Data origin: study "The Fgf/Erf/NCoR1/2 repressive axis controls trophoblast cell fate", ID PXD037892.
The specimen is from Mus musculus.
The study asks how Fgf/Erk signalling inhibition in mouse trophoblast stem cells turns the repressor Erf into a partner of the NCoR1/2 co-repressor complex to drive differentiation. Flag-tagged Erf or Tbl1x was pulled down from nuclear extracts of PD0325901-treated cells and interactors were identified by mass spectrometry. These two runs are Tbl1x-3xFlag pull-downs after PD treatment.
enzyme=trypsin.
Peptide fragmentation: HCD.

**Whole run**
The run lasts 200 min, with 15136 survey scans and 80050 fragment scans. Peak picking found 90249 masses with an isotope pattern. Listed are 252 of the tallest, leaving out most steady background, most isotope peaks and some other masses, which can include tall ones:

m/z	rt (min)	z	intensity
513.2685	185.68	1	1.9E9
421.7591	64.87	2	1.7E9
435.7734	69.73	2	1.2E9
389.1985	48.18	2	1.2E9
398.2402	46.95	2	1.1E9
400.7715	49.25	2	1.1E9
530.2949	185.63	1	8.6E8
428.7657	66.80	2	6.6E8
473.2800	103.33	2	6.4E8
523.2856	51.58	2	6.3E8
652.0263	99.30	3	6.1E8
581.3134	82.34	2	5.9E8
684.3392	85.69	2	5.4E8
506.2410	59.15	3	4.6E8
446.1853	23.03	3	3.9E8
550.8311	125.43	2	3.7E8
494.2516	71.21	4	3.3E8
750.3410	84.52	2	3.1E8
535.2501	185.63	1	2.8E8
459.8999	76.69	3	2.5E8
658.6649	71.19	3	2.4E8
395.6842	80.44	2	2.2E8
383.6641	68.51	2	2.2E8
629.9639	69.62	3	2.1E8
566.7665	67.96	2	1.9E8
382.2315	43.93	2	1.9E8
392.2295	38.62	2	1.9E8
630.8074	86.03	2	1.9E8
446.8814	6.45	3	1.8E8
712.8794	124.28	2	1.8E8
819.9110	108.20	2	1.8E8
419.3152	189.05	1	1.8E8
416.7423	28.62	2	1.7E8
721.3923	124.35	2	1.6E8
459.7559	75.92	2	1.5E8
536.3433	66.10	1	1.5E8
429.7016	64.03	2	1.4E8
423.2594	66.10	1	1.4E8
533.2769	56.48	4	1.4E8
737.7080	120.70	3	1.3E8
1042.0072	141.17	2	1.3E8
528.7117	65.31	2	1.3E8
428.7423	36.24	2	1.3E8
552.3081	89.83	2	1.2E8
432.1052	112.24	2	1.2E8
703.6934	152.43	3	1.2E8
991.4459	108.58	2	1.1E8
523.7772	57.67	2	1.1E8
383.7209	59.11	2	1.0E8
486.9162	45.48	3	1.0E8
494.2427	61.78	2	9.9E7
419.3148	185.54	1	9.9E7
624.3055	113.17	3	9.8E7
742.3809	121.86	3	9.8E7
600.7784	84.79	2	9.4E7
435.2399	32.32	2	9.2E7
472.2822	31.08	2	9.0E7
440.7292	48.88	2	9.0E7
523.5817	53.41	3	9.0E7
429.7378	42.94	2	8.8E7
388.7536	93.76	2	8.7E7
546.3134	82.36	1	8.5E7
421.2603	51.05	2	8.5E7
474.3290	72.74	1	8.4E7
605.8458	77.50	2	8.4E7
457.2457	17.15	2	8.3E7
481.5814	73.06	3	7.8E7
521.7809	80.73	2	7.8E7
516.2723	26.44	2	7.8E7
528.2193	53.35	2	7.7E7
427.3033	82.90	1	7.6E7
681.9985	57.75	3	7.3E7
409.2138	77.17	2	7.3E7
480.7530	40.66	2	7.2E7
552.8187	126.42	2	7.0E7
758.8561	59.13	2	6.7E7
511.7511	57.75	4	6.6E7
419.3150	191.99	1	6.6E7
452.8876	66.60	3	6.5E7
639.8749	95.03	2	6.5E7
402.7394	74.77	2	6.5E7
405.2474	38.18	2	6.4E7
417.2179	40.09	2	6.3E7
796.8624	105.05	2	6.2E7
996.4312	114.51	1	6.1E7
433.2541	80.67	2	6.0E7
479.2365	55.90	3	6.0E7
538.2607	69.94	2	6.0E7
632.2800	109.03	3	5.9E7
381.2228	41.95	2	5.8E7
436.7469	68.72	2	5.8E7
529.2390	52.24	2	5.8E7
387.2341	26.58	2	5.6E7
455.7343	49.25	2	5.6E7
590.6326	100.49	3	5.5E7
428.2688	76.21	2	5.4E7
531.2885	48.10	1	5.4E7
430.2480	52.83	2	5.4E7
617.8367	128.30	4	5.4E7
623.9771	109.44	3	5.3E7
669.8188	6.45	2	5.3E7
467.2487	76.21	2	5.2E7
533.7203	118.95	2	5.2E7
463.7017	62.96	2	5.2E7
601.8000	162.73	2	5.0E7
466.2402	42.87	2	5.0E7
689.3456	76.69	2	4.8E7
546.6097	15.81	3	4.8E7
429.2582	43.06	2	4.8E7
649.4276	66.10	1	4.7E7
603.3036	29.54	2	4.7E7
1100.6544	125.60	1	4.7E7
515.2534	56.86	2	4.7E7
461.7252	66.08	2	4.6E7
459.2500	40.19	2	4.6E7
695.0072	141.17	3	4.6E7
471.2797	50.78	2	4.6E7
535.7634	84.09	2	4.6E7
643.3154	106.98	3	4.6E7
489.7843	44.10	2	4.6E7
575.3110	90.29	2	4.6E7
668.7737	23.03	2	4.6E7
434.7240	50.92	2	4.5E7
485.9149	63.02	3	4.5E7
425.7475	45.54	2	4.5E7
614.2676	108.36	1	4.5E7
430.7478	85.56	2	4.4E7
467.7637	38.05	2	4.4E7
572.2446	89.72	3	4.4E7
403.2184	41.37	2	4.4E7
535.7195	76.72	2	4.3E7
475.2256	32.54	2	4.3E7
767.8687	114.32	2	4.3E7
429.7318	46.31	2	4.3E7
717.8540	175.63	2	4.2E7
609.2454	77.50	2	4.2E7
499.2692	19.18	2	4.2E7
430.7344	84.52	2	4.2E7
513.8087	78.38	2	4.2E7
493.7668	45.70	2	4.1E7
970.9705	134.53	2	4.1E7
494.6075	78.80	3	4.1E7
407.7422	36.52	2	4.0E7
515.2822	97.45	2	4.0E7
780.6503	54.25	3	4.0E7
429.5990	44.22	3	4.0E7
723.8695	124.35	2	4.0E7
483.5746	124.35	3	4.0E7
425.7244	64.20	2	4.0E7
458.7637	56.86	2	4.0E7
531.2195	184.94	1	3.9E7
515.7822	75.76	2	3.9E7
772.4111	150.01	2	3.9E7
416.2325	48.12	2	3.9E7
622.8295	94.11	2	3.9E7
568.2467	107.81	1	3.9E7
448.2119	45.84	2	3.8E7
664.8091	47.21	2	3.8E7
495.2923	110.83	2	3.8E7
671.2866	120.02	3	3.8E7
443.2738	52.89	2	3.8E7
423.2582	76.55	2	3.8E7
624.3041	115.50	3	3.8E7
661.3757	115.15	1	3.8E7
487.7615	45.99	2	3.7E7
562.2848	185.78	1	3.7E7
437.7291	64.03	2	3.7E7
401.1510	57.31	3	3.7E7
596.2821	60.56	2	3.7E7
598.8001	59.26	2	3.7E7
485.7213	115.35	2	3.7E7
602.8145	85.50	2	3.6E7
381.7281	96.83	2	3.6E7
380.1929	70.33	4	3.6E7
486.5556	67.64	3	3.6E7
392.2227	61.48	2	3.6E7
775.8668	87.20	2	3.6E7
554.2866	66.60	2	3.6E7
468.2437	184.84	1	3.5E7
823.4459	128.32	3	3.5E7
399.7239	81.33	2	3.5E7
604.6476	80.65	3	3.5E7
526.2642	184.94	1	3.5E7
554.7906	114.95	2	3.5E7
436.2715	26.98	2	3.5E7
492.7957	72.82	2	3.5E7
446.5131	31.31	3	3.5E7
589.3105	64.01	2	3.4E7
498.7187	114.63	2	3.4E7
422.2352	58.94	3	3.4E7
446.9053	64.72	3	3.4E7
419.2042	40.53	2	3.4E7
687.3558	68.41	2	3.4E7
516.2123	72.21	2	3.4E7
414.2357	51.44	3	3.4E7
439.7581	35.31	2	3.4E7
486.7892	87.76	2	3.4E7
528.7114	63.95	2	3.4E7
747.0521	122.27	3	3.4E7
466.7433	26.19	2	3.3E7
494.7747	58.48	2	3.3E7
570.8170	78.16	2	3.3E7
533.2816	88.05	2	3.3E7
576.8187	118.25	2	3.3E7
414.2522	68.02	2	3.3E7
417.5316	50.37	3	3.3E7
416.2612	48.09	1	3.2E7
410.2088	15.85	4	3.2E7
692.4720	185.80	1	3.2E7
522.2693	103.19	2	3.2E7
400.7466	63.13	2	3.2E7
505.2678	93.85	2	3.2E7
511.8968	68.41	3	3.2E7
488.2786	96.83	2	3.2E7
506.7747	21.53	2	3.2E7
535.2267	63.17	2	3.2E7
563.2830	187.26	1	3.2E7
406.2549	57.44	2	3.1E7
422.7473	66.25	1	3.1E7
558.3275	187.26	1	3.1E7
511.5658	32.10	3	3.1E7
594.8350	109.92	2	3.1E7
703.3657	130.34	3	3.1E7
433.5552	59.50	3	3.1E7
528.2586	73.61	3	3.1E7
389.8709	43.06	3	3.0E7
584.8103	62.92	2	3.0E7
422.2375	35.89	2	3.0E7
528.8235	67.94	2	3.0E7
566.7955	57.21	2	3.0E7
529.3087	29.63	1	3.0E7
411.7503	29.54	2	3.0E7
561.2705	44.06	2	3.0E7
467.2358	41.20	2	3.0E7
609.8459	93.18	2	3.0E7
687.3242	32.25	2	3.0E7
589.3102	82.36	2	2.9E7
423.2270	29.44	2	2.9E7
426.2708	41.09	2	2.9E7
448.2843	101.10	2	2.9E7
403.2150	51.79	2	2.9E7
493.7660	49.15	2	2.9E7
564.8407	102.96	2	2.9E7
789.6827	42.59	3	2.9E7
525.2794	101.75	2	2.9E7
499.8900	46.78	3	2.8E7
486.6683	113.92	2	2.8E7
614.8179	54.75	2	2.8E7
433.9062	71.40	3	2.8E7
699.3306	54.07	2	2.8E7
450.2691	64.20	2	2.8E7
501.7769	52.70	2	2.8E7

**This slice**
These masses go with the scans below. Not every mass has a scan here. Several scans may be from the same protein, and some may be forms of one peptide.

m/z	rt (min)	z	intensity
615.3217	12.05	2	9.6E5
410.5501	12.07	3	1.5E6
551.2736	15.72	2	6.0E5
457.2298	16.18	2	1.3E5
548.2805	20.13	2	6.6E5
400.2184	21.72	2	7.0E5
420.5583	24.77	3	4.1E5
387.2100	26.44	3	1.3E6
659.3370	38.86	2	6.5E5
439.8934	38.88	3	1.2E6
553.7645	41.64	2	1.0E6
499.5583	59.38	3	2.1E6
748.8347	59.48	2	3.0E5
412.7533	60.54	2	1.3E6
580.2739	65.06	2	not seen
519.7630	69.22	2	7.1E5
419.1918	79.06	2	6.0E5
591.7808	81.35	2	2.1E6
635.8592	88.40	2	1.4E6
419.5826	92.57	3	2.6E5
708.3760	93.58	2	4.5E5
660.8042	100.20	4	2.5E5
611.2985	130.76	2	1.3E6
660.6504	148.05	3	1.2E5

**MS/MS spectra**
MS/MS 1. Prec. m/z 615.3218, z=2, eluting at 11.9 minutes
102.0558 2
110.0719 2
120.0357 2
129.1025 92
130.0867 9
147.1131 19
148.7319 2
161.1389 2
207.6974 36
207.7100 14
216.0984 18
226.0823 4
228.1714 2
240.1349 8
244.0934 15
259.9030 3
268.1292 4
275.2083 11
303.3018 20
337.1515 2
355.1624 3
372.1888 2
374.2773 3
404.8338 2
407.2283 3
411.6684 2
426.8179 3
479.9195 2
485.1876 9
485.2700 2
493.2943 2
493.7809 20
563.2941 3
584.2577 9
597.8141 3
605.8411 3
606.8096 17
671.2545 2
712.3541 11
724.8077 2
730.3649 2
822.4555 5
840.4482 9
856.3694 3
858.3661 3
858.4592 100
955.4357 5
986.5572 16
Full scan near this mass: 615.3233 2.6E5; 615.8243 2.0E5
What each peak is:
102.0558 immonium E
129.1025 y1-H2O
130.0867 y1-NH3
147.1131 y1
216.0984 a2
226.0823 b2-H2O
228.1714 internal VK
244.0934 b2
275.2083 y2
355.1624 b3-NH3
372.1888 b3
374.2773 y3
485.1876 internal PEEE
485.2700 y8-NH3^2+
493.7809 y8^2+
584.2577 internal PEEEV
606.8096 p-NH3^2+
712.3541 internal PEEEVK
840.4482 y7-H2O
856.3694 b7
858.4592 y7
955.4357 b8
986.5572 y8
Likeliest peptide: NEKPEEEVKK
Posterior probability: 99%
Protein: Spliceosome-associated protein CWC27 homolog (Cwc27, Q3TKY6)

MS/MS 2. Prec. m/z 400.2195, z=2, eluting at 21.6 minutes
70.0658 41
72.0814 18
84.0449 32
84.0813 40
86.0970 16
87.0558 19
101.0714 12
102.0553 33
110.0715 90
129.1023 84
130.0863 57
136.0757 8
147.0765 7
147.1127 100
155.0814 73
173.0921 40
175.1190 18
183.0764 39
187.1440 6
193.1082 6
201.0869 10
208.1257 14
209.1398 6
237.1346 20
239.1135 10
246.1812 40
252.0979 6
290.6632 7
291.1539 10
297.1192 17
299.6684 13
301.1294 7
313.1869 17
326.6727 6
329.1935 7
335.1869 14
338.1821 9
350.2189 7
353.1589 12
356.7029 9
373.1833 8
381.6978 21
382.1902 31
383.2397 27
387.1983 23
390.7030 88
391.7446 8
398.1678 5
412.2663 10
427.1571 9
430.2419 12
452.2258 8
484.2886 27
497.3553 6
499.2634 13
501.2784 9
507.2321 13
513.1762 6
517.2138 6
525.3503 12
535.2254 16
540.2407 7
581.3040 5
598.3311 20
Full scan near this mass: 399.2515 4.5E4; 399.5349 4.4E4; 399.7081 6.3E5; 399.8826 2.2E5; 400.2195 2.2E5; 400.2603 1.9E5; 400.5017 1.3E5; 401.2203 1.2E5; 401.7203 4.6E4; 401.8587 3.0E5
What each peak is:
84.0813 immonium K-NH3
86.0970 immonium L/I
110.0715 immonium H
129.1023 y1-H2O
130.0863 y1-NH3
147.0765 a2
147.1127 y1
313.1869 y5^2+
356.7029 y6^2+
427.1571 b4
540.2407 b5
Likeliest peptide: SSHDLLK
Posterior probability: 99%
Protein: Spliceosome-associated protein CWC27 homolog (Cwc27, Q3TKY6)

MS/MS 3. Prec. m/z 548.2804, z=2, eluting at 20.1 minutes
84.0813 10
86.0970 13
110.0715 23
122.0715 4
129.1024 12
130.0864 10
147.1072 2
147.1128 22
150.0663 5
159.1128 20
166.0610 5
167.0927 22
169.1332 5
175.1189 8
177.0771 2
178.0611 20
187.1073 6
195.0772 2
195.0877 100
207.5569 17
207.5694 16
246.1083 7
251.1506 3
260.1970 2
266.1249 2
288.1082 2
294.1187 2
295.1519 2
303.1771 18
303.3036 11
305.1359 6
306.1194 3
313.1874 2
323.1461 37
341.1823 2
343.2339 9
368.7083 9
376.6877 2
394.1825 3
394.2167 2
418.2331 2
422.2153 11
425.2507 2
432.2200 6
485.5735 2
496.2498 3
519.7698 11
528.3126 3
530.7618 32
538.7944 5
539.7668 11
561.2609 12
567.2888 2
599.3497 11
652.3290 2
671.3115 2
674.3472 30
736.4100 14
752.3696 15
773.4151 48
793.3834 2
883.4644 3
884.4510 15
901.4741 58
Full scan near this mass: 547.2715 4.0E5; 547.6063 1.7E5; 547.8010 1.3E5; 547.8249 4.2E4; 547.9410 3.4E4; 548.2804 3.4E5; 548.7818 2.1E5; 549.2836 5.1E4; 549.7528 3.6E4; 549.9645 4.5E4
What each peak is:
86.0970 immonium L/I
110.0715 immonium H
167.0927 a2
175.1189 y1
177.0771 b2-H2O
195.0877 b2
266.1249 internal HQ
295.1519 a3
303.1771 y2
305.1359 b3-H2O
306.1194 b3-NH3
323.1461 b3
394.2167 a4
422.2153 b4
432.2200 y3
519.7698 y8^2+
539.7668 p-NH3^2+
561.2609 y4
674.3472 y5
773.4151 y6
793.3834 b7
883.4644 y7-H2O
884.4510 y7-NH3
901.4741 y7
Likeliest peptide: GHQVIEEQR
Posterior probability: 99%
Protein: Pleckstrin homology-like domain family B member 1 (Phldb1, Q6PDH0)

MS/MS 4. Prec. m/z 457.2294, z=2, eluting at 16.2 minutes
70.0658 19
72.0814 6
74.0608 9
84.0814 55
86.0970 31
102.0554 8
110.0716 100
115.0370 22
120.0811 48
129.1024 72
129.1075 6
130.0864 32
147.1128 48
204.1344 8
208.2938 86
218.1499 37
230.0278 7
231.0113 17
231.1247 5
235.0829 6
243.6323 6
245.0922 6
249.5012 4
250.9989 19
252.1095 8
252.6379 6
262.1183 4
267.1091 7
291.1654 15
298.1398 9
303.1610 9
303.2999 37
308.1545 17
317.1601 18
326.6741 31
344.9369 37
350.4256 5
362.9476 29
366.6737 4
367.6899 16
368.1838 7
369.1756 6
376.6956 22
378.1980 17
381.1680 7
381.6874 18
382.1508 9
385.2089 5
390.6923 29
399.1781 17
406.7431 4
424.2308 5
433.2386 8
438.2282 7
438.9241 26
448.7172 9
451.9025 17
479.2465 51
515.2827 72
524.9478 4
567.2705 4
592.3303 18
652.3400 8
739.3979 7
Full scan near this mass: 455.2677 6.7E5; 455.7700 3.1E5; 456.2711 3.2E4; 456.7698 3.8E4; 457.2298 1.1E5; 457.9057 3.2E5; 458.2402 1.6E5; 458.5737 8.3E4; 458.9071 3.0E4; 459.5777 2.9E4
What each peak is:
70.0658 immonium P
84.0814 immonium K-NH3
102.0554 immonium E
110.0716 immonium H
120.0811 immonium F
129.1024 y1-H2O
130.0864 y1-NH3
147.1128 y1
218.1499 y2
245.0922 b2-NH3
262.1183 b2
298.1398 internal PAE
326.6741 y6^2+
369.1756 internal PAEA
381.1680 b3-H2O
382.1508 b3-NH3
399.1781 b3
448.7172 p-NH3^2+
515.2827 y5
567.2705 b5
652.3400 y6
Likeliest peptide: FNHPAEAK
Posterior probability: 95%
Protein: Pleckstrin homology-like domain family B member 1 (Phldb1, Q6PDH0)
Probably co-isolated: HKHETFITSSGK (3+), giving y2 204.1344, y3 291.1654, y4 378.1980, y5 479.2465, y6 592.3303, y7 739.3979

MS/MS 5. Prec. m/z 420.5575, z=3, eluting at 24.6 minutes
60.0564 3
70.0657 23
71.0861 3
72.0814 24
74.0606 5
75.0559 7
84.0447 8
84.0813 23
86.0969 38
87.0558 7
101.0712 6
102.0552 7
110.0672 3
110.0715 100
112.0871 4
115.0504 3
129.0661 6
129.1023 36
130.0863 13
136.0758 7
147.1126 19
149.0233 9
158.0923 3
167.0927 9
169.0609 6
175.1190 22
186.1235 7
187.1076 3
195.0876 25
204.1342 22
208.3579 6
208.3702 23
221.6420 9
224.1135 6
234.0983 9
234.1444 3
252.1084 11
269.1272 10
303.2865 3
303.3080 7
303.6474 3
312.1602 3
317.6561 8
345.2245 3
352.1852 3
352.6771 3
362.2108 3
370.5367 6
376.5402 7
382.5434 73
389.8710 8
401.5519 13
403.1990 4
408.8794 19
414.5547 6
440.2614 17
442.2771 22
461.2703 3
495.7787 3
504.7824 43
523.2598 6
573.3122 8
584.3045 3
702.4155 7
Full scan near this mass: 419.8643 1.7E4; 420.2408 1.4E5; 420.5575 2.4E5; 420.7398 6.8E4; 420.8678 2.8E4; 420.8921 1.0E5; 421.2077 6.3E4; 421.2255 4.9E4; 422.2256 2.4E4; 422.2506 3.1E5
What each peak is:
70.0657 immonium P
84.0447 immonium E-H2O
86.0969 immonium L/I
87.0558 a2
102.0552 immonium E
110.0715 immonium H
112.0871 immonium R-NH3
115.0504 b2
158.0923 y1-NH3
167.0927 internal GH-CO
175.1190 y1
195.0876 internal GH
221.6420 y4^2+
224.1135 a3
234.0983 b3-H2O
252.1084 b3
269.1272 b5^2+
317.6561 b6^2+
345.2245 y3
362.2108 y7^2+
382.5434 y10^3+
401.5519 y11^3+
414.5547 p-H2O^3+
440.2614 y8^2+
442.2771 y4
495.7787 y9-H2O^2+
504.7824 y9^2+
573.3122 y10^2+
Likeliest peptide: GGHERPPSPGLR
Posterior probability: 99%
Protein: Pleckstrin homology-like domain family B member 1 (Phldb1, Q6PDH0)

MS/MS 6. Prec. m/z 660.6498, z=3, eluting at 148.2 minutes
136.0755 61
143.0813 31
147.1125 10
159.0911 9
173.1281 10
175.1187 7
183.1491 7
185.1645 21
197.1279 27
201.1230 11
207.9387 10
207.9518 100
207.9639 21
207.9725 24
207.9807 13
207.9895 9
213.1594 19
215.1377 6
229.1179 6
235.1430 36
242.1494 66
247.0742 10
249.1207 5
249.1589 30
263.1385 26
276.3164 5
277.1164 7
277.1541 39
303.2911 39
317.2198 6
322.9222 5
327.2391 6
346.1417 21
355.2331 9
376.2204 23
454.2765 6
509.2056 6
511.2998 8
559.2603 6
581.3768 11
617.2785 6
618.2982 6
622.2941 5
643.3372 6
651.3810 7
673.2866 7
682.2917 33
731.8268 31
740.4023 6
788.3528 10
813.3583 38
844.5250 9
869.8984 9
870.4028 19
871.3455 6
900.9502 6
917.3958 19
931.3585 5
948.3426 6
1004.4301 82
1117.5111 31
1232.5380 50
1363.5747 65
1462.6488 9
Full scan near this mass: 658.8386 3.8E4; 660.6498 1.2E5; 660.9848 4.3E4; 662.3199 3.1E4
What each peak is:
136.0755 immonium Y
143.0813 b2
147.1125 y1
173.1281 internal LS-CO
185.1645 internal VL-CO
201.1230 internal LS
213.1594 internal VL
229.1179 internal DL
235.1430 internal YV-CO
242.1494 b3
247.0742 internal MD
249.1589 internal LY-CO
263.1385 internal YV
277.1541 internal LY
317.2198 y3
327.2391 a4
346.1417 internal VMD
355.2331 b4
376.2204 internal VLY
454.2765 y4
509.2056 internal YVMD
511.2998 y5
559.2603 y10^2+
673.2866 y12-H2O^2+
682.2917 y12^2+
731.8268 y13^2+
788.3528 y7
813.3583 y14^2+
869.8984 y15^2+
870.4028 y15^2+ isotope
917.3958 y8
1004.4301 y9
1117.5111 y10
1232.5380 y11
1363.5747 y12
1462.6488 y13
Likeliest peptide: AAVLYVMDLSEQC[+45.9877]GHGLK
Posterior probability: 99%
Protein: GTP-binding protein 4 (Gtpbp4, Q99ME9)

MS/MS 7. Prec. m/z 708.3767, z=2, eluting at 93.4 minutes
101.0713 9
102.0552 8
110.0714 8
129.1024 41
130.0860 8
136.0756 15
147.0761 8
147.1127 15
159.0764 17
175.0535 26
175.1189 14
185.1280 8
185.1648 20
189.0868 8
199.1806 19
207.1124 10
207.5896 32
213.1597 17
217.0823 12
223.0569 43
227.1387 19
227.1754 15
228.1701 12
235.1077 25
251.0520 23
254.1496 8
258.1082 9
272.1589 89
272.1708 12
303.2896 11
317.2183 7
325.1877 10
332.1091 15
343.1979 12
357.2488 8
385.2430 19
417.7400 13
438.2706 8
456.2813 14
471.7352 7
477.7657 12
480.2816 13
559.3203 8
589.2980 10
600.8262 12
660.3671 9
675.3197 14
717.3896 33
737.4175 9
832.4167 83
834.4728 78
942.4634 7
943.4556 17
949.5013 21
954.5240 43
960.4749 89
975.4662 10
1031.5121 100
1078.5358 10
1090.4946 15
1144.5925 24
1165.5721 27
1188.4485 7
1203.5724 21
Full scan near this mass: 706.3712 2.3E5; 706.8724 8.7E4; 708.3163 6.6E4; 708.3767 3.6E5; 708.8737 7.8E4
What each peak is:
101.0713 immonium Q
159.0764 b2
175.1189 y1
185.1280 internal AL
189.0868 internal TS
199.1806 internal LL-CO
227.1754 internal LL
254.1496 b3-H2O
272.1589 b3
272.1708 y2
357.2488 a4
385.2430 b4
438.2706 b5-H2O
456.2813 b5
471.7352 y9-H2O^2+
559.3203 y5
660.3671 y6
717.3896 y7
832.4167 y8
942.4634 y9-H2O
943.4556 y9-NH3
960.4749 y9
1144.5925 b12
Likeliest peptide: SALLAQN[+0.9840]GTSSLPR
Posterior probability: 99%
Protein: Pleckstrin homology-like domain family B member 1 (Phldb1, Q6PDH0)

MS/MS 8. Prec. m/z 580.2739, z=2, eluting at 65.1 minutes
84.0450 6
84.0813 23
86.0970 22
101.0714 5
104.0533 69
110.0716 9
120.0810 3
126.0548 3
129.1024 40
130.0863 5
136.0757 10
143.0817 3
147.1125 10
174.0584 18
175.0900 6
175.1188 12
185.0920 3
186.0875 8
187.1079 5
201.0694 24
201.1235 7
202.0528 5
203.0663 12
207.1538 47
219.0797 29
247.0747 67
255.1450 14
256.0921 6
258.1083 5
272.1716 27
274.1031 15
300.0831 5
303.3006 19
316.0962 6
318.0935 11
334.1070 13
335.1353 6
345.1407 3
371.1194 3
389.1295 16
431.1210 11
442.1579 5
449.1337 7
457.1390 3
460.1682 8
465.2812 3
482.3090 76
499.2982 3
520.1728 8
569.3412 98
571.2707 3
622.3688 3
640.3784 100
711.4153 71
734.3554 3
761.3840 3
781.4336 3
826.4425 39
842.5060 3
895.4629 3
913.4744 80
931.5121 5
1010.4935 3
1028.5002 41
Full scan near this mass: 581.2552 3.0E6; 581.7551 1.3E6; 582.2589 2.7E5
What each peak is:
86.0970 immonium L/I
104.0533 immonium M
143.0817 internal AA
175.1188 y1
185.0920 internal SP
203.0663 internal DS
219.0797 a2
247.0747 b2
255.1450 y2-NH3
256.0921 internal SDA-H2O
258.1083 internal DAA
272.1716 y2
274.1031 internal SDA
300.0831 internal DSD-H2O
316.0962 b3-H2O
318.0935 internal DSD
334.1070 b3
345.1407 internal SDAA
389.1295 internal DSDA
431.1210 b4-H2O
449.1337 b4
465.2812 y4-NH3
482.3090 y4
520.1728 b5
569.3412 y5
571.2707 p-H2O^2+
622.3688 y6-H2O
640.3784 y6
711.4153 y7
826.4425 y8
895.4629 y9-H2O
913.4744 y9
1010.4935 y10-H2O
1028.5002 y10
Likeliest peptide: MDSDAASPLPR
Posterior probability: 99%
Protein: Pleckstrin homology-like domain family B member 1 (Phldb1, Q6PDH0)

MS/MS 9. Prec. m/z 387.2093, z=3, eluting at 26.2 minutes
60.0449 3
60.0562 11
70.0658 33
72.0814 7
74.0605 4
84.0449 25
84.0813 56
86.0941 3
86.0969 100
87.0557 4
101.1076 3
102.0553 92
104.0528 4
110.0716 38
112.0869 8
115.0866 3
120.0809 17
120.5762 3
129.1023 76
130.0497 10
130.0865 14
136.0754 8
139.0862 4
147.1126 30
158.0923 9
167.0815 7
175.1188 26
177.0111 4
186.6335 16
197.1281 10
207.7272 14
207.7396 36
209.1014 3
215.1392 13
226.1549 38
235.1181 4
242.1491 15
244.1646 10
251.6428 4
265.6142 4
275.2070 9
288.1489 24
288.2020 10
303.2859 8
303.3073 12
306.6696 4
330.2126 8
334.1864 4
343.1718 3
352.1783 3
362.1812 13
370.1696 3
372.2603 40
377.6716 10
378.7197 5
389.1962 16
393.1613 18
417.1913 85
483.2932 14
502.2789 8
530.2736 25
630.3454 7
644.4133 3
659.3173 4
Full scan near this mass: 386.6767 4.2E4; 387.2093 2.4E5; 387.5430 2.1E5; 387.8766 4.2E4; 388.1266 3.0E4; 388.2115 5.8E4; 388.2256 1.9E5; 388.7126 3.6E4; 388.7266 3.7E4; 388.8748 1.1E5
What each peak is:
70.0658 immonium P
74.0605 y1^2+
84.0449 immonium E-H2O
84.0813 immonium K-NH3
86.0969 immonium L/I
101.1076 immonium K
102.0553 immonium E
104.0528 immonium M
112.0869 immonium R-NH3
129.1023 y1-H2O
130.0865 y1-NH3
147.1126 y1
186.6335 y3^2+
209.1014 b3^2+
226.1549 internal PK
242.1491 y4-H2O^2+
275.2070 y2
288.1489 b2
306.6696 y5-H2O^2+
372.2603 y3
389.1962 a3
417.1913 b3
483.2932 y4-H2O
502.2789 a4
530.2736 b4
630.3454 y5
659.3173 b5
Likeliest peptide: RMEIEEPKK
Posterior probability: 99%
Protein: GTP-binding protein 4 (Gtpbp4, Q99ME9)

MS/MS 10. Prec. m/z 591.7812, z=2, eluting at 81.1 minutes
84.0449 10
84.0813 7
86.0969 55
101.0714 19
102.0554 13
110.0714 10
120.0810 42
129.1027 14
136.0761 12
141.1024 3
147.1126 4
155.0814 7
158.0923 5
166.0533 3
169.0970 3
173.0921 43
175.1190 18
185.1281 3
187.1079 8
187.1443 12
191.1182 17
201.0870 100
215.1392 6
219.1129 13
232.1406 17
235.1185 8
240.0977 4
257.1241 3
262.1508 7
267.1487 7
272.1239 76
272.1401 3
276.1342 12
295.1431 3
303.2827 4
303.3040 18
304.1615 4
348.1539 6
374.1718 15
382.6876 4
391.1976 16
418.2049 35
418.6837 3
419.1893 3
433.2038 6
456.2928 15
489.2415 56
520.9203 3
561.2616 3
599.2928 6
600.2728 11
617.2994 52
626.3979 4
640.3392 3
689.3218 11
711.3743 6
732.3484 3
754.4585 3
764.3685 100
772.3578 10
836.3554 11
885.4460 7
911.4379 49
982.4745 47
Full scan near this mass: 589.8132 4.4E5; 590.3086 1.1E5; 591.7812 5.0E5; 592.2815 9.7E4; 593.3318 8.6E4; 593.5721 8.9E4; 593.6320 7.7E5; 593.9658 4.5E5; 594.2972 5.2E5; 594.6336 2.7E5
What each peak is:
84.0449 immonium E-H2O
101.0714 immonium Q
102.0554 immonium E
120.0810 immonium F
158.0923 y1-NH3
173.0921 a2
175.1190 y1
191.1182 internal AF-CO
201.0870 b2
219.1129 internal AF
232.1406 y2
257.1241 internal QAG
267.1487 internal FF-CO
272.1239 b3
276.1342 internal FQ
295.1431 internal FF
348.1539 internal EAF
374.1718 y7-NH3^2+
382.6876 y7^2+
391.1976 a4
418.2049 y4
419.1893 b4
489.2415 y5
599.2928 y6-H2O
600.2728 y6-NH3
617.2994 y6
764.3685 y7
911.4379 y8
982.4745 y9
Likeliest peptide: AEAFFQAGEGR
Posterior probability: 99%
Protein: Homeobox protein Rhox5 (Rhox5, P52651)

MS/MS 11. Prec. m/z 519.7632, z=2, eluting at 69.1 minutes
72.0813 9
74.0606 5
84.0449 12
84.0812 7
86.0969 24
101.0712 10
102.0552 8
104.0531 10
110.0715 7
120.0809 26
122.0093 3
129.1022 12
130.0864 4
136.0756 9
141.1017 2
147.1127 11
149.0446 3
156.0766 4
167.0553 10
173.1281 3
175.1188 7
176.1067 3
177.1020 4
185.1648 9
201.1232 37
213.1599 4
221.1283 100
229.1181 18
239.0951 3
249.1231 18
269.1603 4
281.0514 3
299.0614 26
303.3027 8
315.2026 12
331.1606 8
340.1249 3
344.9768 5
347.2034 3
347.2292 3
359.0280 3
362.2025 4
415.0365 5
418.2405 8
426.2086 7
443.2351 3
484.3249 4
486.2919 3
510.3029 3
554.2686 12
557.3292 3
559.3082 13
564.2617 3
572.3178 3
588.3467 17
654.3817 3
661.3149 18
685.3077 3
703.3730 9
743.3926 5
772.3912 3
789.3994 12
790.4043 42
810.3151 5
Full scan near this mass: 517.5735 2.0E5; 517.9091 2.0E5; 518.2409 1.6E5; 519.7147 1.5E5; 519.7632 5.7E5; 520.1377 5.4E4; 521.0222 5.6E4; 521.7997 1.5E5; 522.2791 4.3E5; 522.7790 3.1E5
What each peak is:
74.0606 a1
86.0969 immonium L/I
120.0809 immonium F
175.1188 y1
221.1283 a2
249.1231 b2
347.2034 y3
418.2405 y4
588.3467 y6
703.3730 y7
772.3912 y8-H2O
790.4043 y8
Likeliest peptide: TFSDGLAATR
Posterior probability: 99%
Protein: Pleckstrin homology-like domain family B member 1 (Phldb1, Q6PDH0)
Probably co-isolated: RGPDQMEDALEPAK (3+), giving y1 147.1127, y3 315.2026, b4 426.2086, b5 554.2686, y5 557.3292, b6 685.3077, y7 743.3926

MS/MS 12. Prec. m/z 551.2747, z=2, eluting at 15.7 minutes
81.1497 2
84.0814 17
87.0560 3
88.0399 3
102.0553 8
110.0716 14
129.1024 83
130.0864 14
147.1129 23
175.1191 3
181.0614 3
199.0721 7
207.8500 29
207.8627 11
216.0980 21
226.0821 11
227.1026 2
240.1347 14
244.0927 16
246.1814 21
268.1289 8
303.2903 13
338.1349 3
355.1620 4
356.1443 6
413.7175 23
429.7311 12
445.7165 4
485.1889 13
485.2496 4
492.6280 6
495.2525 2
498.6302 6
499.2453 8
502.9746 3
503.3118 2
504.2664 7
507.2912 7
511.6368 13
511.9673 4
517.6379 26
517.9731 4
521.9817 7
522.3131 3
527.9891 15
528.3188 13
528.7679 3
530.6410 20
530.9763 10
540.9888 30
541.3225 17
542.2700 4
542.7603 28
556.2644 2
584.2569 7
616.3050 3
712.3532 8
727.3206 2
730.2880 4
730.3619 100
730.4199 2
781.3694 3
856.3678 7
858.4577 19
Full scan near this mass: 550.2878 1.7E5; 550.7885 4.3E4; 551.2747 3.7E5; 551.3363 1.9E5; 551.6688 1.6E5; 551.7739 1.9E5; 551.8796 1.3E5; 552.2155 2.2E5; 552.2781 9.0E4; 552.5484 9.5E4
Compared with scan 1, this peptide measures about 128.09 Da lighter. Shared peaks include scan 1's b2, b7 and y1. Moved by the same mass, divided by the ion's charge: that scan's y3 to 246.1814 (y2 here), y7 to 730.3619 (y6 here), y8 to 858.4577 (y7 here), y8^2+ to 429.7311 (y7^2+ here).
What each peak is:
84.0814 immonium K-NH3
87.0560 a1
102.0553 immonium E
129.1024 y1-H2O
130.0864 y1-NH3
147.1129 y1
216.0980 a2
226.0821 b2-H2O
244.0927 b2
246.1814 y2
338.1349 internal PEE-H2O
355.1620 b3-NH3
356.1443 internal PEE
429.7311 y7^2+
485.1889 internal PEEE
485.2496 y8-H2O^2+
504.2664 y4
542.2700 p-H2O^2+
542.7603 p-NH3^2+
584.2569 internal PEEEV
712.3532 y6-H2O
727.3206 b6
730.3619 y6
856.3678 b7
858.4577 y7
Likeliest peptide: NEKPEEEVK
Posterior probability: 99%
Protein: Spliceosome-associated protein CWC27 homolog (Cwc27, Q3TKY6)

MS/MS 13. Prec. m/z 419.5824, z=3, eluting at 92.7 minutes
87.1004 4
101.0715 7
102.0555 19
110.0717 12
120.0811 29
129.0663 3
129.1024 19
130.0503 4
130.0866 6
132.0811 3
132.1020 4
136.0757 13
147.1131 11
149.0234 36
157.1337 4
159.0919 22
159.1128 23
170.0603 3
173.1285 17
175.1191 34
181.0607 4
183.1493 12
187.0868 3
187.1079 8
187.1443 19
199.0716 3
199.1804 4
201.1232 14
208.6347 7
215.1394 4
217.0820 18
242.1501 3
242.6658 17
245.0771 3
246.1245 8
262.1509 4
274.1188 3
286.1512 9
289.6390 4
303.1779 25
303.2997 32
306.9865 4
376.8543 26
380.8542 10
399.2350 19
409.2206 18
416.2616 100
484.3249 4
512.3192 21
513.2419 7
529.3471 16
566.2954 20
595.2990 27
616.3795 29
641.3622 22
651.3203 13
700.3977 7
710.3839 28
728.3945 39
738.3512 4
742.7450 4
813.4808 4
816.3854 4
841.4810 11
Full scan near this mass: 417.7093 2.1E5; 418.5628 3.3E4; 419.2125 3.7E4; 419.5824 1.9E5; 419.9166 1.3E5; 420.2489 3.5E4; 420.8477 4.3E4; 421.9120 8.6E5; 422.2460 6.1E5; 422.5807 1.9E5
What each peak is:
101.0715 immonium Q
102.0555 immonium E
175.1191 y1
208.6347 y3^2+
286.1512 y2-NH3
303.1779 y2
399.2350 b3
416.2616 y3
484.3249 a4
512.3192 b4
529.3471 y4
616.3795 y5
641.3622 b5
700.3977 a6
710.3839 b6-H2O
728.3945 b6
813.4808 a7
841.4810 b7
Likeliest peptide: LRELESILQR
Posterior probability: 95%
Protein: Homeobox protein Rhox5 (Rhox5, P52651)

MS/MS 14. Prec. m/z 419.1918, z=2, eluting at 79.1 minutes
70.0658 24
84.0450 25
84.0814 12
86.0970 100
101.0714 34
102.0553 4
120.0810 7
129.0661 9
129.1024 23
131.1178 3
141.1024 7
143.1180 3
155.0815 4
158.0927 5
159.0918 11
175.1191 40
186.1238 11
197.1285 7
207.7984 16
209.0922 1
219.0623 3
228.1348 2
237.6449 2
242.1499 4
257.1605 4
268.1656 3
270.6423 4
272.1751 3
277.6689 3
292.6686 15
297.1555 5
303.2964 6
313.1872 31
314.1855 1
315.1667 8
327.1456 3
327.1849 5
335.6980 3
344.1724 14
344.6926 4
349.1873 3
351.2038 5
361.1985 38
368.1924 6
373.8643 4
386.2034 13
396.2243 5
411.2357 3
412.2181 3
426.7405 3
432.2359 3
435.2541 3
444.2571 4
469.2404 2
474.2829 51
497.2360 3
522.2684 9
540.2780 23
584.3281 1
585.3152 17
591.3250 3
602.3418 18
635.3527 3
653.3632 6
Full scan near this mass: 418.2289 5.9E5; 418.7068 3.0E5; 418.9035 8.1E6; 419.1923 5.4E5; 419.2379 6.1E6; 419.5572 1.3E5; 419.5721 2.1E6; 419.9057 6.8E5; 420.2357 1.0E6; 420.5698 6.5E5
What each peak is:
70.0658 immonium P
120.0810 immonium F
158.0927 y1-NH3
175.1191 y1
219.0623 a2
272.1751 y2
344.6926 y6^2+
444.2571 y4
591.3250 y5
Likeliest peptide: C[+45.9877]PFATPR
Posterior probability: 75%
Protein: Homeobox protein Rhox5 (Rhox5, P52651), if the peptide is right

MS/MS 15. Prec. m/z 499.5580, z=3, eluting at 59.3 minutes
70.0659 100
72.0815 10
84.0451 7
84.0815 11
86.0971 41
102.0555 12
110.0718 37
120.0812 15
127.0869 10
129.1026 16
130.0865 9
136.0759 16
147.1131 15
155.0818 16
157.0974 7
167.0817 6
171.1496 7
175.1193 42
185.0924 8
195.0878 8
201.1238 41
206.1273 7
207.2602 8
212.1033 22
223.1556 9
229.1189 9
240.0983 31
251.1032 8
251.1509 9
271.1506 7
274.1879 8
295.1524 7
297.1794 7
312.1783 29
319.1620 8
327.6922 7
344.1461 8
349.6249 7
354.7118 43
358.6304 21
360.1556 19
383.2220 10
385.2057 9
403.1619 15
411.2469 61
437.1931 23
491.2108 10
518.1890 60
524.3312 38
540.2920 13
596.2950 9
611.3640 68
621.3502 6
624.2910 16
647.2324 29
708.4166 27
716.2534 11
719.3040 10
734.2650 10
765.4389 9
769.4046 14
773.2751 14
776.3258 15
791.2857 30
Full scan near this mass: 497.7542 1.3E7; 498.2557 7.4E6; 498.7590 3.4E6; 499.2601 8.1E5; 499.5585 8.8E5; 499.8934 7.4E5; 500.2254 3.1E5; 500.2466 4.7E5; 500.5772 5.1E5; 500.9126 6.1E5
What each peak is:
70.0659 immonium P
84.0815 immonium K-NH3
110.0718 immonium H
120.0812 immonium F
129.1026 y1-H2O
130.0865 y1-NH3
147.1131 y1
195.0878 b2
212.1033 internal GPG
319.1620 y3
360.1556 y7^2+
437.1931 y9^2+
491.2108 y5
596.2950 a7
624.2910 b7
719.3040 y7
776.3258 y8
Likeliest peptide: GHFGPGAPGPMGDGDK
Posterior probability: 90%
Protein: Homeobox protein Rhox5 (Rhox5, P52651)

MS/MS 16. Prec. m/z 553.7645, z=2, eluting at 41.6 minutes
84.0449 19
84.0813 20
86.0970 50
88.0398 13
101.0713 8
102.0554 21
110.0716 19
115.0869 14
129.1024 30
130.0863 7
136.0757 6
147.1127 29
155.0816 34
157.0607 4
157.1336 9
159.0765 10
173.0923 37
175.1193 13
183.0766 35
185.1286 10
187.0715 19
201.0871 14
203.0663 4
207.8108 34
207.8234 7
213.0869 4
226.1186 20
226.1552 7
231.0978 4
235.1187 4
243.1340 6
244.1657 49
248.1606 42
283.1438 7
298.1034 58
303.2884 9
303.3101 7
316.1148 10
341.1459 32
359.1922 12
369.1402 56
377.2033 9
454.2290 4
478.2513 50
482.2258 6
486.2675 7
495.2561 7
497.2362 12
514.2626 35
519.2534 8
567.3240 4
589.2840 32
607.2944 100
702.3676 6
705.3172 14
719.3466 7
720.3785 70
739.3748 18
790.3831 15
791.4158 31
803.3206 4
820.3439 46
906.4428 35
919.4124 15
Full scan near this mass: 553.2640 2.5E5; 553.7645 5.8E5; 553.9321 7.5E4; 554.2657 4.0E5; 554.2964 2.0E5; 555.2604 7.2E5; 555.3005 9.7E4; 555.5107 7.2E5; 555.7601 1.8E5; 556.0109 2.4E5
What each peak is:
84.0449 immonium E-H2O
84.0813 immonium K-NH3
86.0970 immonium L/I
88.0398 immonium D
102.0554 a1
129.1024 y1-H2O
130.0863 y1-NH3
147.1127 y1
157.1336 internal AL-CO
159.0765 internal AD-CO
173.0923 a2
183.0766 b2-H2O
185.1286 internal AL
187.0715 internal AD
201.0871 b2
213.0869 internal ET-H2O
231.0978 internal ET
243.1340 internal LE
248.1606 y2
298.1034 b3-H2O
316.1148 b3
359.1922 y3-H2O
369.1402 b4-H2O
377.2033 y3
478.2513 y4
482.2258 b5-H2O
589.2840 y5-H2O
607.2944 y5
702.3676 y6-H2O
720.3785 y6
791.4158 y7
906.4428 y8
Likeliest peptide: EADALETETK
Posterior probability: 99%
Protein: Pleckstrin homology-like domain family B member 1 (Phldb1, Q6PDH0)

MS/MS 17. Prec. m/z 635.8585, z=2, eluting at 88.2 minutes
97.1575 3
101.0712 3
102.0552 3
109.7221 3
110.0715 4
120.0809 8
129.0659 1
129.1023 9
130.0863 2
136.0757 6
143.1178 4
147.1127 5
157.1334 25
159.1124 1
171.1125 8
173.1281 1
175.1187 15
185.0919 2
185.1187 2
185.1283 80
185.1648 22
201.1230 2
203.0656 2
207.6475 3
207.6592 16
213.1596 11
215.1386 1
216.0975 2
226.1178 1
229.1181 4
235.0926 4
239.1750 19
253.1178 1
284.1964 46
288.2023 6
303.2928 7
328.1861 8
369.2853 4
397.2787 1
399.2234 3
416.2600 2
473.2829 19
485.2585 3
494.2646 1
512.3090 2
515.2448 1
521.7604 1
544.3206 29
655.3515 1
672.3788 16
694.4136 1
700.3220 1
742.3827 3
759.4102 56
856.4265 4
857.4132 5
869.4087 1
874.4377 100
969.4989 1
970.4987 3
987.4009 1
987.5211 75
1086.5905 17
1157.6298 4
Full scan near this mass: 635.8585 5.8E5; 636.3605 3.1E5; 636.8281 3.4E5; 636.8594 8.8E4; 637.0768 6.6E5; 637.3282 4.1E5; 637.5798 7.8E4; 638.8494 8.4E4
What each peak is:
101.0712 immonium Q
129.0659 internal AG
143.1178 internal AV-CO
157.1334 a2
171.1125 internal AV
175.1187 y1
185.1283 b2
185.1648 internal VL-CO
201.1230 internal LD-CO
203.0656 internal DS
213.1596 internal VL
216.0975 internal SQ
229.1181 internal LD
284.1964 b3
288.2023 y2
328.1861 internal VLD
369.2853 a4
397.2787 b4
399.2234 internal AVLD
416.2600 y3
473.2829 y4
485.2585 y9-H2O^2+
494.2646 y9^2+
512.3090 b5
544.3206 y5
655.3515 y6-NH3
672.3788 y6
742.3827 y7-NH3
759.4102 y7
856.4265 y8-H2O
857.4132 y8-NH3
874.4377 y8
970.4987 y9-NH3
987.5211 y9
1086.5905 y10
1157.6298 y11
Likeliest peptide: LAVLDSQAGQIR
Posterior probability: 99%
Protein: Pleckstrin homology-like domain family B member 1 (Phldb1, Q6PDH0)

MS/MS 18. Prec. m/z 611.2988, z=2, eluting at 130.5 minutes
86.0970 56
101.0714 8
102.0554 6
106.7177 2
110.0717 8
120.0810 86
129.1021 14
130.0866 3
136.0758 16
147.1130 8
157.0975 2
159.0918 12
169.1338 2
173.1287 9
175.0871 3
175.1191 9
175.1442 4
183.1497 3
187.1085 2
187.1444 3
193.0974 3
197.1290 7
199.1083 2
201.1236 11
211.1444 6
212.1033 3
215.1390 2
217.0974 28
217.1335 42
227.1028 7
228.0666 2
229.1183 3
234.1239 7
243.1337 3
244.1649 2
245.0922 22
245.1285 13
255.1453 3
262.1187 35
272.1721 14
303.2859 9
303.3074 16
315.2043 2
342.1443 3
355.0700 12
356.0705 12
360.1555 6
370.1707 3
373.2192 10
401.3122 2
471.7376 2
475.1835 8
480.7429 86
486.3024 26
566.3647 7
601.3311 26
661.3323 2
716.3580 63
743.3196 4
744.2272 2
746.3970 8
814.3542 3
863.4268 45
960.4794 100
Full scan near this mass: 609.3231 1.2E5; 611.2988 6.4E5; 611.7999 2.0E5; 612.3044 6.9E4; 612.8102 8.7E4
What each peak is:
86.0970 immonium L/I
120.0810 immonium F
175.1191 y1
187.1444 internal IT-CO
197.1290 internal IT-H2O
199.1083 internal TP
201.1236 internal DI-CO
212.1033 internal NP
215.1390 internal IT
217.1335 internal PF-CO
229.1183 internal DI
234.1239 a2
245.0922 b2-NH3
245.1285 internal PF
255.1453 y2-NH3
262.1187 b2
272.1721 y2
342.1443 b3-NH3
360.1555 internal PFD
373.2192 y3
471.7376 y8-H2O^2+
475.1835 internal PFDD
480.7429 y8^2+
486.3024 y4
601.3311 y5
716.3580 y6
863.4268 y7
960.4794 y8
Likeliest peptide: FNPFDDITPR
Posterior probability: 99%
Protein: Spliceosome-associated protein CWC27 homolog (Cwc27, Q3TKY6)

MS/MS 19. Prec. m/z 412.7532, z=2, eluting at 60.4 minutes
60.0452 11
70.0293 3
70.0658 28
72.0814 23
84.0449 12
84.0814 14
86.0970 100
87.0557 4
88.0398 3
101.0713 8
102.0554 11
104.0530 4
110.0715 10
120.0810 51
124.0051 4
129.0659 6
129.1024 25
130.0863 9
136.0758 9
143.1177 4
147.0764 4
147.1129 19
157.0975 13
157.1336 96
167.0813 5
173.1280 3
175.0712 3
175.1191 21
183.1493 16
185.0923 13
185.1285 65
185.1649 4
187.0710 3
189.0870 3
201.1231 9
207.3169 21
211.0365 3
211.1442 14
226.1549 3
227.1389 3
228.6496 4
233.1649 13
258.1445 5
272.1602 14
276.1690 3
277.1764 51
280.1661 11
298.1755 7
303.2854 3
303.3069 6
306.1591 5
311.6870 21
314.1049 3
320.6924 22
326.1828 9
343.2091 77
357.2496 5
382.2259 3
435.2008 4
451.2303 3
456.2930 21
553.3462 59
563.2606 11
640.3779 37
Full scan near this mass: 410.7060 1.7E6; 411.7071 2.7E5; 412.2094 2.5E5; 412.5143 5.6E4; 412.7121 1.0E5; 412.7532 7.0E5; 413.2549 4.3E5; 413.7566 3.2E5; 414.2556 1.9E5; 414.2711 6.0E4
What each peak is:
60.0452 immonium S
70.0658 immonium P
86.0970 immonium L/I
157.0975 internal SP-CO
157.1336 a2
167.0813 internal SP-H2O
173.1280 internal LS-CO
175.1191 y1
183.1493 internal PL-CO
185.0923 internal SP
185.1285 b2
201.1231 internal LS
211.1442 internal PL
228.6496 y4^2+
272.1602 b3
277.1764 y5^2+
280.1661 internal LSP-H2O
298.1755 internal LSP
311.6870 y6-H2O^2+
320.6924 y6^2+
326.1828 y3-NH3
343.2091 y3
456.2930 y4
553.3462 y5
640.3779 y6
Likeliest peptide: ALSPLPAR
Posterior probability: 95%
Protein: Pleckstrin homology-like domain family B member 1 (Phldb1, Q6PDH0)

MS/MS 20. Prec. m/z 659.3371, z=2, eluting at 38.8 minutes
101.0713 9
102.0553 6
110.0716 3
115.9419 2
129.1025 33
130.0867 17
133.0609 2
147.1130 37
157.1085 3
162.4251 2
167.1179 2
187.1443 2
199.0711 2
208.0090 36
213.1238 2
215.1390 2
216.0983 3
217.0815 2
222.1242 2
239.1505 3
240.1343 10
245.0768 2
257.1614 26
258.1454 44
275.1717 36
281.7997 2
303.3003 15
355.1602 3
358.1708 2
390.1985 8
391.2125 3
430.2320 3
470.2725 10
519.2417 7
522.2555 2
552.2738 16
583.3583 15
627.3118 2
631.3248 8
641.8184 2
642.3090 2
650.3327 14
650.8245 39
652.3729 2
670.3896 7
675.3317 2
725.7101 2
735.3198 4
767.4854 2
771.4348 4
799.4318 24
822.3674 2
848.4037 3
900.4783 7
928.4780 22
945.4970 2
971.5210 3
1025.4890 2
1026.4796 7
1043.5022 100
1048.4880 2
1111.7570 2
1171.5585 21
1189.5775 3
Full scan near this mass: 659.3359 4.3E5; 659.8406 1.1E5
What each peak is:
101.0713 immonium Q
102.0553 immonium E
129.1025 y1-H2O
130.0867 y1-NH3
147.1130 y1
199.0711 internal SE-H2O
217.0815 internal SE
245.0768 internal ED
257.1614 y2-H2O
258.1454 y2-NH3
275.1717 y2
390.1985 y3
391.2125 b7-H2O^2+
470.2725 b4
519.2417 y4
522.2555 b9^2+
583.3583 b5
650.3327 p-H2O^2+
650.8245 p-NH3^2+
652.3729 b6-H2O
670.3896 b6
735.3198 y6
771.4348 a7
799.4318 b7
848.4037 y7
900.4783 a8
928.4780 b8
1025.4890 b9-H2O
1026.4796 b9-NH3
1043.5022 b9
1048.4880 y9
1171.5585 b10
Likeliest peptide: RIAELSEEDQK
Posterior probability: 99%
Protein: GTP-binding protein 4 (Gtpbp4, Q99ME9)

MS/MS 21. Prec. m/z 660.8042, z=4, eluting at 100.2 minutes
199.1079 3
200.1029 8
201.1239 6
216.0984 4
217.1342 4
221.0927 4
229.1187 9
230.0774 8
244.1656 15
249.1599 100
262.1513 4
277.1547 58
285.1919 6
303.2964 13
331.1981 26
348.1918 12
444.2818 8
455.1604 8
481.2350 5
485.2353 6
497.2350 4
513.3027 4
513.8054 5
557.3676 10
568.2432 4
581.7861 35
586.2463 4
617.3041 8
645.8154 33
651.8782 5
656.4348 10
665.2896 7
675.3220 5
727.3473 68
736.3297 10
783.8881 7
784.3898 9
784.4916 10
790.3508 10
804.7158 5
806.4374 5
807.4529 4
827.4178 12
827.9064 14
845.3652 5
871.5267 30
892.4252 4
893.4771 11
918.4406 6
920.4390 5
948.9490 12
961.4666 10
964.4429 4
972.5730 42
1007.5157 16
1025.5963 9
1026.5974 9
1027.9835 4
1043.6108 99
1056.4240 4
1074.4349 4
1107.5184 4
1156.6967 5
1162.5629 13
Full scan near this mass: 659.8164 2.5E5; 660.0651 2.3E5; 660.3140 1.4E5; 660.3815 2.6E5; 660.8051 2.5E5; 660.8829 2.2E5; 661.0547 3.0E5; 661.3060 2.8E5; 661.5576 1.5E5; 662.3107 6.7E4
What each peak is:
216.0984 internal GTG
230.0774 b3
262.1513 y2
485.2353 y12^3+
581.7861 y9^2+
586.2463 b7
617.3041 y10^2+
645.8154 y11^2+
675.3220 y5
727.3473 y12^2+
783.8881 y13^2+
784.3898 y13^2+ isotope
790.3508 y6
918.4406 y7
920.4390 y16^2+
948.9490 y17^2+
1027.9835 y19^2+
1056.4240 b13-H2O
1074.4349 b13
1162.5629 y9
Likeliest peptide: GGDPTGTGTGGESIYGAPFKDEFHSR
Posterior probability: 99%
Protein: Spliceosome-associated protein CWC27 homolog (Cwc27, Q3TKY6)

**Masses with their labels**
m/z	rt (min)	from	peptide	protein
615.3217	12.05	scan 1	NEKPEEEVKK	Cwc27
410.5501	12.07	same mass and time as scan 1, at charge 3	NEKPEEEVKK	Cwc27
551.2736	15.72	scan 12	NEKPEEEVK	Cwc27
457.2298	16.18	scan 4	FNHPAEAK	Phldb1
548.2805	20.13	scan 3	GHQVIEEQR	Phldb1
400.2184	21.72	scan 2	SSHDLLK	Cwc27
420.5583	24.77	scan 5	GGHERPPSPGLR	Phldb1
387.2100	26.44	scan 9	RMEIEEPKK	Gtpbp4
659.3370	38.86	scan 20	RIAELSEEDQK	Gtpbp4
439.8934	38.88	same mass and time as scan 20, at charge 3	RIAELSEEDQK	Gtpbp4
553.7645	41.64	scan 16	EADALETETK	Phldb1
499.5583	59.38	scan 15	GHFGPGAPGPMGDGDK	Rhox5
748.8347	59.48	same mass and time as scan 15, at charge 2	GHFGPGAPGPMGDGDK	Rhox5
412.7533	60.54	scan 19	ALSPLPAR	Phldb1
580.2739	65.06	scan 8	MDSDAASPLPR	Phldb1
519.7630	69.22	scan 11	TFSDGLAATR	Phldb1
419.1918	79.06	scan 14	C[+45.9877]PFATPR (uncertain)	Rhox5, if the peptide is right
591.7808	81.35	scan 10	AEAFFQAGEGR	Rhox5
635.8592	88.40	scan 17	LAVLDSQAGQIR	Phldb1
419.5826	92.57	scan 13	LRELESILQR	Rhox5
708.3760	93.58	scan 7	SALLAQN[+0.9840]GTSSLPR	Phldb1
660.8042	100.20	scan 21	GGDPTGTGTGGESIYGAPFKDEFHSR	Cwc27
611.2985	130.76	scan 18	FNPFDDITPR	Cwc27
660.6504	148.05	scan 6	AAVLYVMDLSEQC[+45.9877]GHGLK	Gtpbp4

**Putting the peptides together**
- Scans 1, 2, 12, 18 and 21: 5 peptides of Spliceosome-associated protein CWC27 homolog (Cwc27, Q3TKY6). These scans cover residues 65-90, 168-177, 184-193 and 231-237 of its 469 residues.
- Scans 3, 4, 5, 7, 8, 11, 16, 17 and 19: 9 peptides of Pleckstrin homology-like domain family B member 1 (Phldb1, Q6PDH0). These scans cover residues 132-139, 318-329, 429-438, 470-477, 799-808, 853-864, 970-980, 1012-1025 and 1046-1054 of its 1371 residues.
- Scans 6, 9 and 20: 3 peptides of GTP-binding protein 4 (Gtpbp4, Q99ME9). These scans cover residues 249-266, 295-305 and 387-395 of its 634 residues.
- Scans 10, 13 and 15: 3 peptides of Homeobox protein Rhox5 (Rhox5, P52651). These scans cover residues 30-40, 68-83 and 129-138 of its 210 residues. Scan 14 may belong here too.